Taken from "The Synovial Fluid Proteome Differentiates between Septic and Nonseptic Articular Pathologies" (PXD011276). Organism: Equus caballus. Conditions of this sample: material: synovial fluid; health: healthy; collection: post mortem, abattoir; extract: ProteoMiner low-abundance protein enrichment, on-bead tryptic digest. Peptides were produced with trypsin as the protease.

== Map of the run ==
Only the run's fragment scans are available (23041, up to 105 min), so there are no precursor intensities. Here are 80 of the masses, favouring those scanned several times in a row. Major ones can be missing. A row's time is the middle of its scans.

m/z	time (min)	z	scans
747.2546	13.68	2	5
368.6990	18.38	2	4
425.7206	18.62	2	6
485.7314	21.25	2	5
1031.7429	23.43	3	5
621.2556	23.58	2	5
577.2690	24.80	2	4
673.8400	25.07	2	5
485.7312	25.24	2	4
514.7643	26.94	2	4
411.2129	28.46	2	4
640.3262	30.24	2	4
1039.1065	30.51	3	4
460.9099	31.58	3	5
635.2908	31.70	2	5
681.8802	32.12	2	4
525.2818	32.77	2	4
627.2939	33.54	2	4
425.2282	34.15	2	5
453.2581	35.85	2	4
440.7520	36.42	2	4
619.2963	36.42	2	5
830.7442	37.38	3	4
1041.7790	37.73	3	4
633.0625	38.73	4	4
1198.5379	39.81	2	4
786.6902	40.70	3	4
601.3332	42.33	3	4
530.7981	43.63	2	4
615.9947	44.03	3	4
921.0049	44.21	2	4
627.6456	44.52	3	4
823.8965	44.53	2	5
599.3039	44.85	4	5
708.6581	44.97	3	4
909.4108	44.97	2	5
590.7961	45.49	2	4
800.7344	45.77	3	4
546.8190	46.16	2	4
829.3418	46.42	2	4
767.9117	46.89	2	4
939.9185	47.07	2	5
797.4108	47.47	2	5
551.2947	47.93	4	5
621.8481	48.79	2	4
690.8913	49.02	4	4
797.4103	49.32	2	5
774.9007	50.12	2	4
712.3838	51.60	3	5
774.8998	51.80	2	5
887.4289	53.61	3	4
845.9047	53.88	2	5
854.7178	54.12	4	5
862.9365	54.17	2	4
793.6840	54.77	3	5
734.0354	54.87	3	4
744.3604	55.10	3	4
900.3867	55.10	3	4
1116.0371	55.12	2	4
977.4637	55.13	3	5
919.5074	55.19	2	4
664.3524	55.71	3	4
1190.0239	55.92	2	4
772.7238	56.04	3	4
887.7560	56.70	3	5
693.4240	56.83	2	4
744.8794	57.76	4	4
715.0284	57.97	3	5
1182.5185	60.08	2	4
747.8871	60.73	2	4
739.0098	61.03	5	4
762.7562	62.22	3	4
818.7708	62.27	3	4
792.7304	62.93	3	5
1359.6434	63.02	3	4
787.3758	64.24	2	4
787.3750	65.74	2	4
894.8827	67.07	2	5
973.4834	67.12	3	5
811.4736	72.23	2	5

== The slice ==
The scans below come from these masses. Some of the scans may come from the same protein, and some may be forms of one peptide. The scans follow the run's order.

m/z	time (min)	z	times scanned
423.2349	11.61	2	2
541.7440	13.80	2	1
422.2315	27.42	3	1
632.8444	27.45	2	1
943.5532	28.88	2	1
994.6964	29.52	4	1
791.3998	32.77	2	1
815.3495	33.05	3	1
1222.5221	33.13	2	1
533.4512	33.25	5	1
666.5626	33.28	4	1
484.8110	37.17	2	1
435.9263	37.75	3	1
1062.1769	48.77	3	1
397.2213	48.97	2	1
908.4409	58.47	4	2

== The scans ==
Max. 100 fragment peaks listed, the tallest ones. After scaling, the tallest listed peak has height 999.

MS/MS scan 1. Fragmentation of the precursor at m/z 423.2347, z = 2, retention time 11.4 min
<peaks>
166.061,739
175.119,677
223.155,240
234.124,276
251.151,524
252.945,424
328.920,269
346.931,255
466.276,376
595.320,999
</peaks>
Fragment annotation: 175.119 is y1, 595.320 is y5, 251.151 is b2, 223.155 is a2
Possible identities:
- LHYLGSR	0.90
Protein: Rho GTPase-activating protein 19 (ARHGAP19, F7BEK0)

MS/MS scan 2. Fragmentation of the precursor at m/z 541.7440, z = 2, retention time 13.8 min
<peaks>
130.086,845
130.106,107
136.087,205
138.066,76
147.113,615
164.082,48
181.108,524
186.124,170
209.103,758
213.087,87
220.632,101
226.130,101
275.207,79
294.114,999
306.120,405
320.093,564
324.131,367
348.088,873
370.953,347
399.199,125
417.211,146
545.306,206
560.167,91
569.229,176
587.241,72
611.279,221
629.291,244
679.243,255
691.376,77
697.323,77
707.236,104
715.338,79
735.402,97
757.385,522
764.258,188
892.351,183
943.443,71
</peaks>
Fragment annotation: 147.113 is y1, 275.207 is y2, 735.402 is y6, 209.103 is b2, 348.088 is b3, 560.167 is b5, 707.236 is b6, 130.086 is y1-17, 181.108 is a2, 320.093 is a3, 679.243 is a6, 213.087 is internal-PD
Possible identities:
- HADPDFTKK + an aluminium ion in place of three protons (+23.958 Da) (site open)	0.90
Protein: Inter-alpha-trypsin inhibitor heavy chain 2 (ITIH2, F7DAF6)

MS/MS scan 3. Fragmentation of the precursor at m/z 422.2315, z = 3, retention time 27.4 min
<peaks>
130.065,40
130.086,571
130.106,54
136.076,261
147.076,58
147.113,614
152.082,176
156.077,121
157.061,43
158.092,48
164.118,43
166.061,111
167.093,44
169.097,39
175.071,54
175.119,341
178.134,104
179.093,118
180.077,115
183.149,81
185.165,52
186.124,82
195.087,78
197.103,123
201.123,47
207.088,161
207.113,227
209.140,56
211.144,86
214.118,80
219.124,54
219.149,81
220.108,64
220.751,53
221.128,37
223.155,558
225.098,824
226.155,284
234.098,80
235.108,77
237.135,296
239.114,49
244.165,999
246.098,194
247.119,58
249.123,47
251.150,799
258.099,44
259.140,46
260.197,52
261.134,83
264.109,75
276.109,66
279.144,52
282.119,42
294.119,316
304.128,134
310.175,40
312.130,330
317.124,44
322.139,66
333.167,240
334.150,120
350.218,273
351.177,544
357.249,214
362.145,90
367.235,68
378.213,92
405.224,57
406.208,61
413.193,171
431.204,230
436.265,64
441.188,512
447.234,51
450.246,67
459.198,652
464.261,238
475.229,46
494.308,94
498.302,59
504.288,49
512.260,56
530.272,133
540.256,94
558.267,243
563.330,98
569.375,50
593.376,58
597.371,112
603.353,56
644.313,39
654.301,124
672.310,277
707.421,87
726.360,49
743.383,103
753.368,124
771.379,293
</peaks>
Fragment annotation: 147.113 is y1, 244.165 is y2, 357.249 is y3, 494.308 is y4, 593.376 is y5, 707.421 is y6, 225.098 is b2, 312.130 is b3, 459.198 is b4, 558.267 is b5, 672.310 is b6, 771.379 is b7, 130.086 is y1-17, 226.155 is y2-18, 207.088 is b2-18, 294.119 is b3-18, 441.188 is b4-18, 540.256 is b5-18, 654.301 is b6-18, 753.368 is b7-18, 197.103 is a2, 431.204 is a4, 530.272 is a5, 644.313 is a6, 743.383 is a7, 147.076 is internal-SS-28, 157.061 is internal-SS-18, 175.071 is internal-SS, 183.149 is internal-LP-28, 186.124 is internal-VN-28, 207.113 is internal-SF-28, 209.140 is internal-VH-28, 211.144 is internal-LP, 214.118 is internal-VN, 223.155 is internal-HL-28, 235.108 is internal-SF, 237.135 is internal-VH, 251.150 is internal-HL, 304.128 is internal-SSF-18, 322.139 is internal-SSF, 350.218 is internal-VHL, 351.177 is internal-NVH, 450.246 is internal-VNVH, 464.261 is internal-NVHL
Possible identities:
- HSSFVNVHLPK	0.99
Protein: Serpin family A member 1 (SERPINA1, A0A5F5PRE7)

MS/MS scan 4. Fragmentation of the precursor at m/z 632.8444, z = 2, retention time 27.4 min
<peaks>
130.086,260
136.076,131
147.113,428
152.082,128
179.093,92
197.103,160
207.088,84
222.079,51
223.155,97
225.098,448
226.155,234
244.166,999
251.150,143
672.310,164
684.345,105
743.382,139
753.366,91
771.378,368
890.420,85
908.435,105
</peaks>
Same neutral mass as scan 3, at another charge and at about the same time. The peaks in common include scan 3's b2, b6, b7, y1 and y2.
Fragment annotation: 147.113 is y1, 244.166 is y2, 225.098 is b2, 672.310 is b6, 771.378 is b7, 908.435 is b8, 130.086 is y1-17, 226.155 is y2-18, 207.088 is b2-18, 753.366 is b7-18, 890.420 is b8-18, 197.103 is a2, 743.382 is a7, 223.155 is internal-HL-28, 251.150 is internal-HL
Possible identities:
- HSSFVNVHLPK	0.99
Protein: Serpin family A member 1 (SERPINA1, A0A5F5PRE7)

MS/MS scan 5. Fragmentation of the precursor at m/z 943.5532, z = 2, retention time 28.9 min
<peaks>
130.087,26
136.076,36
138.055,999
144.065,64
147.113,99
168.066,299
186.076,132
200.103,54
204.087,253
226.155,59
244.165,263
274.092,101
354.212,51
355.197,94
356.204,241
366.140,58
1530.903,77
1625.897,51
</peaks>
Fragment annotation: 147.113 is y1, 244.165 is y2, 1530.903 is y14, 200.103 is b2, 356.204 is b3, 130.087 is y1-17, 226.155 is y2-18, 354.212 is y3-18, 355.197 is y3-17
Possible identities:
- AQRPPRPLSPISTIQPK	0.90
Protein: TNF receptor associated factor 2 (TRAF2, A0A9L0R9Q4)

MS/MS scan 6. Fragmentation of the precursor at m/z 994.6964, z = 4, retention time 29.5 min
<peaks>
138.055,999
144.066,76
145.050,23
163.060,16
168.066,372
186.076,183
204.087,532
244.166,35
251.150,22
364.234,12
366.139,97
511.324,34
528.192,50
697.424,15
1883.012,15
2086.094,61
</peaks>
Fragment annotation: 244.166 is y2, 511.324 is y5, 697.424 is y7, 251.150 is b2, 364.234 is b3, 138.055 is ox HexNAc fragment, 144.066 is ox HexNAc fragment, 168.066 is ox HexNAc-2H2O, 186.076 is ox HexNAc-H2O, 204.087 is ox HexNAc, 366.139 is ox HexHexNAc, 528.192 is ox Hex2HexNAc, 1883.012 is Y0, 2086.094 is Y1
Possible identities:
- LHINHNNLTESVGPLPK, glycosylated (about 2093 Da of glycan, composition uncertain)	0.90
Protein: Lumican (LUM, A0A9L0T021)

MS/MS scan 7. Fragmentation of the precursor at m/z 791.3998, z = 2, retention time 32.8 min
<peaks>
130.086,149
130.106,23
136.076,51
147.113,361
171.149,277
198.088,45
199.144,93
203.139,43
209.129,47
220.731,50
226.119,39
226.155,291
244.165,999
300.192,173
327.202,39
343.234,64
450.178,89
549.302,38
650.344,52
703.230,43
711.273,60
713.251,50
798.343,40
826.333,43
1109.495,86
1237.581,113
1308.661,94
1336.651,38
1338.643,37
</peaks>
Fragment annotation: 147.113 is y1, 244.165 is y2, 343.234 is y3, 199.144 is b2, 327.202 is b3, 713.251 is b6, 826.333 is b7, 130.086 is y1-17, 226.155 is y2-18, 1237.581 is y11-18, 171.149 is a2, 798.343 is a7
Possible identities:
- VVQC(+57.02)SDLGLDKVPK plus an aluminium ion in place of three protons (+23.958 Da), site not determined	0.90
Protein: Decorin (DCN, O46542)

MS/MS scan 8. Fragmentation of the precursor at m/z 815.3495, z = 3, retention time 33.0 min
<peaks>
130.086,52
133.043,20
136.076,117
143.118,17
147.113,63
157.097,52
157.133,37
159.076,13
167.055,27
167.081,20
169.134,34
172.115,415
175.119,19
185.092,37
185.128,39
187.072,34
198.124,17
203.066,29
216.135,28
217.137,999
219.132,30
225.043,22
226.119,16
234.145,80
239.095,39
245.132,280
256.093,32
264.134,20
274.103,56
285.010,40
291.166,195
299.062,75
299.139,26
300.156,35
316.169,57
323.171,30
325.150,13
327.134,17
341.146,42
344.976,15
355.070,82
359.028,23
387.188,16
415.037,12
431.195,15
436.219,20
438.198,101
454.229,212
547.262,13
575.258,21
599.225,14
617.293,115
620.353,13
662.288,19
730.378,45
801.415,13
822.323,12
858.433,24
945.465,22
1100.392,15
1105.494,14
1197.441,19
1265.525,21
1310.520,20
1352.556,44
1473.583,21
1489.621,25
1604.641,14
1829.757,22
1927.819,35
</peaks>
Fragment annotation: 147.113 is y1, 234.145 is y2, 291.166 is y3, 454.229 is y4, 617.293 is y5, 730.378 is y6, 801.415 is y7, 858.433 is y8, 945.465 is y9, 1105.494 is y10, 1265.525 is y11, 1352.556 is y12, 1489.621 is y13, 1604.641 is y14, 1829.757 is y16, 245.132 is b2, 316.169 is b3, 431.195 is b4, 822.323 is b15^2+, 130.086 is y1-17, 216.135 is y2-18, 436.219 is y4-18, 217.137 is a2, 157.097 is internal-SP-28, 157.133 is internal-LA-28, 159.076 is internal-AD-28, 167.081 is internal-SP-18, 185.092 is internal-SP, 185.128 is internal-LA, 187.072 is internal-AD, 198.124 is internal-PQ-28, 203.066 is internal-DS, 226.119 is internal-PQ, 256.093 is internal-ADS-18, 274.103 is internal-ADS, 299.139 is internal-YY-28, 300.156 is internal-LAD, 323.171 is internal-PPQ, 327.134 is internal-YY, 341.146 is internal-PQD, 387.188 is internal-LADS, 438.198 is internal-PPQD, 575.258 is internal-PPQDH, 662.288 is internal-PPQDHS, 133.043 is C(cam) immonium, 136.076 is Y immonium
Possible identities:
- MLADSPPQDHSC(+57.02)C(+57.02)SGALYYGSK	0.99
Protein: Inter-alpha-trypsin inhibitor heavy chain 2 (ITIH2, F7DAF6)

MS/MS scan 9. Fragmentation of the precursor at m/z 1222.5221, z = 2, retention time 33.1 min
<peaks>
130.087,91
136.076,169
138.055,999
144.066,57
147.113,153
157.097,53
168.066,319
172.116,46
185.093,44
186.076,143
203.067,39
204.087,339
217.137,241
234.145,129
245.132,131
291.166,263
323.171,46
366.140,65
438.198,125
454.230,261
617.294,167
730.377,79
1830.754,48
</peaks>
Same neutral mass as scan 8, at another charge and at about the same time. Recurring here: that scan's b2, y1, y2, y3, y4, y5 and y6.
Fragment annotation: 147.113 is y1, 234.145 is y2, 291.166 is y3, 454.230 is y4, 617.294 is y5, 730.377 is y6, 245.132 is b2, 130.087 is y1-17, 217.137 is a2, 157.097 is internal-SP-28, 185.093 is internal-SP, 203.067 is internal-DS, 323.171 is internal-PPQ, 438.198 is internal-PPQD, 136.076 is Y immonium
Possible identities:
- MLADSPPQDHSC(+57.02)C(+57.02)SGALYYGSK	0.90
Protein: Inter-alpha-trypsin inhibitor heavy chain 2 (ITIH2, F7DAF6)

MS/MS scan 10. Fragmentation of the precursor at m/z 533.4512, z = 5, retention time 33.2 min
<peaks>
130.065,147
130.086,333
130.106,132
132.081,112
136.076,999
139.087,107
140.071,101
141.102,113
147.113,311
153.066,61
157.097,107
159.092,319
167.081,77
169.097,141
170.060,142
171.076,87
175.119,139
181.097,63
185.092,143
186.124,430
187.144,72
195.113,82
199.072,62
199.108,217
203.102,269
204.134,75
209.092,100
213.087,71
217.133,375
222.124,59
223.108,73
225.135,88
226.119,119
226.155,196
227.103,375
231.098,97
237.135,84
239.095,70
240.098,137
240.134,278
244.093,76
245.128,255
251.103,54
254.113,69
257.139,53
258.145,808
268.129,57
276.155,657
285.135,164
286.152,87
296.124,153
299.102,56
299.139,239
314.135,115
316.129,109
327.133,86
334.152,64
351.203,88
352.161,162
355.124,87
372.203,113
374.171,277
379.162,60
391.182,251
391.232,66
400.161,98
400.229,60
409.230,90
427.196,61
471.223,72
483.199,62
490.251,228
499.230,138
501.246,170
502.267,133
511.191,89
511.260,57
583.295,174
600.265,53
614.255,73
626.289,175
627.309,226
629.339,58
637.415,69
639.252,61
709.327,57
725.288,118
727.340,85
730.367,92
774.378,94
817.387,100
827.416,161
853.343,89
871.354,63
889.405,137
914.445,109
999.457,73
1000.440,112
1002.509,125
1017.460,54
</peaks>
Fragment annotation: 147.113 is y1, 276.155 is y2, 391.182 is y3, 490.251 is y4, 627.309 is y5, 774.378 is y6, 889.405 is y7, 1017.460 is y8, 186.124 is b2, 372.203 is b3, 501.246 is b4, 629.339 is b5, 1002.509 is b8, 130.086 is y1-17, 258.145 is y2-18, 999.457 is y8-18, 1000.440 is y8-17, 169.097 is b2-17, 296.124 is internal-PES-18, 314.135 is internal-PES, 352.161 is internal-HVD, 374.171 is internal-PFE, 400.161 is internal-DFH, 471.223 is internal-PFEP, 499.230 is internal-DFHV, 502.267 is internal-EKPF, 600.265 is internal-PFEPE, 159.092 is W immonium
Possible identities:
- GKWEKPFEPESTTEQDFHVDEK	0.99
Protein: Serpin family A member 1 (SERPINA1, A0A5F5PRE7)

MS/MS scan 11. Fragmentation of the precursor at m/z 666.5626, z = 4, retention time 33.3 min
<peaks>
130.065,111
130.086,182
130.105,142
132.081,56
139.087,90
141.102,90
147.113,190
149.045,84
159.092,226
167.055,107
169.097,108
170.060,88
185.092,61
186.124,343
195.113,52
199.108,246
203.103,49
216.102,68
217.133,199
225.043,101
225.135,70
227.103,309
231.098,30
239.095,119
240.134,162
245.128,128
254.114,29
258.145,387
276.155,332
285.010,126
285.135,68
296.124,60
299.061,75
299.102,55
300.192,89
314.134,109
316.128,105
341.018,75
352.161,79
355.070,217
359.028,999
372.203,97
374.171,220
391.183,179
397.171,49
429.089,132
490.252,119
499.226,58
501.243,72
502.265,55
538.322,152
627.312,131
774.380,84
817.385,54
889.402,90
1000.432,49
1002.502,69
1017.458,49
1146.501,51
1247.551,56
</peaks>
The same neutral mass as scan 10, in a different charge state and at about the same time. Recurring here: that scan's y1, y2, y3, y4, y5, y6, y7 and y8.
Fragment annotation: 147.113 is y1, 276.155 is y2, 391.183 is y3, 490.252 is y4, 627.312 is y5, 774.380 is y6, 889.402 is y7, 1017.458 is y8, 1146.501 is y9, 1247.551 is y10, 186.124 is b2, 372.203 is b3, 501.243 is b4, 1002.502 is b8, 130.086 is y1-17, 258.145 is y2-18, 1000.432 is y8-17, 169.097 is b2-17, 296.124 is internal-PES-18, 314.134 is internal-PES, 352.161 is internal-HVD, 374.171 is internal-PFE, 502.265 is internal-EKPF, 159.092 is W immonium
Possible identities:
- GKWEKPFEPESTTEQDFHVDEK	0.99
Protein: Serpin family A member 1 (SERPINA1, A0A5F5PRE7)

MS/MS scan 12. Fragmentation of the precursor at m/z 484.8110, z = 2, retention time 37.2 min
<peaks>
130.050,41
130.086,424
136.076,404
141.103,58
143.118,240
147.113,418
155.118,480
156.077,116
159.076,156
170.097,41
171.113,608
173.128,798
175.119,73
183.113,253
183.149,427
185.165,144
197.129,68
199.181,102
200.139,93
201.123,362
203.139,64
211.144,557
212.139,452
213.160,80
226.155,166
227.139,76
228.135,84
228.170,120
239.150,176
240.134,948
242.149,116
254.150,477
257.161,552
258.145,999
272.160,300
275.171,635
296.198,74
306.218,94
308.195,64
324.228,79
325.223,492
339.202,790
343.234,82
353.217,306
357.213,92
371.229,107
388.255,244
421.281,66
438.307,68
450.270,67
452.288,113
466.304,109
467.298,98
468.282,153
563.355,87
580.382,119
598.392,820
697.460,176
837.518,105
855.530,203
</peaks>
Fragment annotation: 147.113 is y1, 275.171 is y2, 388.255 is y3, 598.392 is y5, 697.460 is y6, 855.530 is y8, 171.113 is b2, 272.160 is b3, 371.229 is b4, 130.086 is y1-17, 257.161 is y2-18, 258.145 is y2-17, 467.298 is y4-18, 468.282 is y4-17, 837.518 is y8-18, 254.150 is b3-18, 353.217 is b4-18, 466.304 is b5-18, 563.355 is b6-18, 143.118 is a2, 343.234 is a4, 159.076 is internal-GT, 173.128 is internal-TV-28, 183.113 is internal-TV-18, 183.149 is internal-LP-28, 185.165 is internal-VL-28, 201.123 is internal-TV, 211.144 is internal-LP, 213.160 is internal-VL, 242.149 is internal-LQ, 324.228 is internal-LPL, 339.202 is internal-PLQ, 452.288 is internal-LPLQ
Possible identities:
- LGTVLPLQK	0.99
Protein: Leukocyte cell-derived chemotaxin-2 (LECT2, A0A3Q2HHG3)

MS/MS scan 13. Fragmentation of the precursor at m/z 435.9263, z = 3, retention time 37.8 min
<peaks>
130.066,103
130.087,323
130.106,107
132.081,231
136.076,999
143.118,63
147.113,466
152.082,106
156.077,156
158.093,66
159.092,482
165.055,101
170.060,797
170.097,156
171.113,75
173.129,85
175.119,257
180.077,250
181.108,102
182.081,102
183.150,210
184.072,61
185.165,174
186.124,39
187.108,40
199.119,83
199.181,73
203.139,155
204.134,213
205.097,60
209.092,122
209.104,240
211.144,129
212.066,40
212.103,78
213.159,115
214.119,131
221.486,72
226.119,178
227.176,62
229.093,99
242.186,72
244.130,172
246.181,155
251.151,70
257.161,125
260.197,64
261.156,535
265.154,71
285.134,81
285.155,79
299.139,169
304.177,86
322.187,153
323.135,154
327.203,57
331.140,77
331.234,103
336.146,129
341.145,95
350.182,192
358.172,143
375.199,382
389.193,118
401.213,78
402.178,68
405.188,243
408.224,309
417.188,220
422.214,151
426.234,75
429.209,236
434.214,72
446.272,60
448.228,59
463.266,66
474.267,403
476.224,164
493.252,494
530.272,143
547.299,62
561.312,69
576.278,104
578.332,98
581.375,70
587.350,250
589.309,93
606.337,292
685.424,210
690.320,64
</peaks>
Fragment annotation: 147.113 is y1, 261.156 is y2, 375.199 is y3, 474.267 is y4, 587.350 is y5, 285.155 is b2, 422.214 is b3, 493.252 is b4, 606.337 is b5, 130.087 is y1-17, 244.130 is y2-17, 358.172 is y3-17, 405.188 is b3-17, 476.224 is b4-17, 589.309 is b5-17, 257.161 is a2, 322.187 is internal-LHA, 327.203 is internal-LVN
Possible identities:
- (+57.02)-NLHALILVNNK	0.70
- something unlisted	0.30
Protein: Decorin (DCN, O46542), if the peptide is right

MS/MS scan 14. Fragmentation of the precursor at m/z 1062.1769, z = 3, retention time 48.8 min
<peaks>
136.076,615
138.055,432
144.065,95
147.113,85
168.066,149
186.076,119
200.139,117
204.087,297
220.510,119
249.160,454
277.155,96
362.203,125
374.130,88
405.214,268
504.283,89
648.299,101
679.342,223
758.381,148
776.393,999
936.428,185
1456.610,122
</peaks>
Fragment annotation: 147.113 is y1, 362.203 is y3, 679.342 is y6, 776.393 is y7, 936.428 is y8, 1456.610 is y13, 277.155 is b2, 405.214 is b3, 504.283 is b4, 758.381 is y7-18, 249.160 is a2, 374.130 is internal-GSND, 136.076 is Y immonium
Possible identities:
- YIQVVYLHNNNISAVGSNDFC(+57.02)PPGYNTK	0.90
Protein: Decorin (DCN, O46542)

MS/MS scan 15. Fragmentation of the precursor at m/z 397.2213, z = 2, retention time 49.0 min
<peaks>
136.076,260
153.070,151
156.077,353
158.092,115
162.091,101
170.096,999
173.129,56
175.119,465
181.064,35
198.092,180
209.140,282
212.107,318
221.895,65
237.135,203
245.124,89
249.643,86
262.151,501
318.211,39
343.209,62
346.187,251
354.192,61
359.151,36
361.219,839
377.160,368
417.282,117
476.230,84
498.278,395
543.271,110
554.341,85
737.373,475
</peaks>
Fragment annotation: no assignments
Possible identities: unidentified

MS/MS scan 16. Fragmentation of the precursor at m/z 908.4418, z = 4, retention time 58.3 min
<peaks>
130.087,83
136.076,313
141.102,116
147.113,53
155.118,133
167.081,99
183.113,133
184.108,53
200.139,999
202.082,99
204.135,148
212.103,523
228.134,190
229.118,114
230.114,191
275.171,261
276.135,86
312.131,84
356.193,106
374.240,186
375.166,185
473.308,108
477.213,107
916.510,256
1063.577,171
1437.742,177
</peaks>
Fragment annotation: 147.113 is y1, 204.135 is y2, 275.171 is y3, 374.240 is y4, 473.308 is y5, 916.510 is y10, 1063.577 is y11, 1437.742 is y14, 228.134 is b2, 356.193 is b3, 130.087 is y1-17, 200.139 is a2, 184.108 is internal-PN-28, 202.082 is internal-NS, 212.103 is internal-PN, 230.114 is internal-TQ, 276.135 is internal-QF, 375.166 is internal-NYP, 136.076 is Y immonium
Possible identities:
- NIQFNYPHTSVTDVTQNSFPNYFGGSEIVVAGK	0.90
Protein: Inter-alpha-trypsin inhibitor heavy chain 2 (ITIH2, F7DAF6)

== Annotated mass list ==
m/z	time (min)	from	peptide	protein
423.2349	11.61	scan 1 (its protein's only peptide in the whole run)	LHYLGSR	ARHGAP19 (rests on one peptide)
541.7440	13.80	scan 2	HADPDFTKK with an aluminium ion in place of three protons (+23.958 Da); the site is not settled	ITIH2
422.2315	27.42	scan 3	HSSFVNVHLPK	SERPINA1
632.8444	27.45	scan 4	HSSFVNVHLPK	SERPINA1
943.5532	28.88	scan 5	AQRPPRPLSPISTIQPK	TRAF2
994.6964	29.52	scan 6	LHINHNNLTESVGPLPK, glycosylated (about 2093 Da of glycan, composition uncertain)	LUM
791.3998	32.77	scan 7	VVQC(+57.02)SDLGLDKVPK plus an aluminium ion in place of three protons (+23.958 Da), site not determined	DCN
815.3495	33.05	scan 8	MLADSPPQDHSC(+57.02)C(+57.02)SGALYYGSK	ITIH2
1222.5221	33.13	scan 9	MLADSPPQDHSC(+57.02)C(+57.02)SGALYYGSK	ITIH2
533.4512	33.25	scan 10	GKWEKPFEPESTTEQDFHVDEK	SERPINA1
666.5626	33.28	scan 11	GKWEKPFEPESTTEQDFHVDEK	SERPINA1
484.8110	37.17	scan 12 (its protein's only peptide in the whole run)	LGTVLPLQK	LECT2 (rests on one peptide)
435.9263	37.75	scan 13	(+57.02)-NLHALILVNNK (uncertain)	DCN, if the peptide is right
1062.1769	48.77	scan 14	YIQVVYLHNNNISAVGSNDFC(+57.02)PPGYNTK	DCN
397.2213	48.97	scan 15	unassigned	-
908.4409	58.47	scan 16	NIQFNYPHTSVTDVTQNSFPNYFGGSEIVVAGK	ITIH2

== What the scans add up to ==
- Scans 2, 8, 9 and 16: 3 peptides of Inter-alpha-trypsin inhibitor heavy chain 2 (ITIH2, F7DAF6). These scans cover residues 500-532, 574-582 and 639-660 of its 946 residues.
- Scans 3, 4, 10 and 11: 2 peptides of Serpin family A member 1 (SERPINA1, A0A5F5PRE7). These scans cover residues 219-240 and 348-358 of its 462 residues.
- Scans 7 and 14: 2 peptides of Decorin (DCN, O46542). These scans cover residues 65-78 and 294-321 of its 360 residues. Scan 13 may belong here too.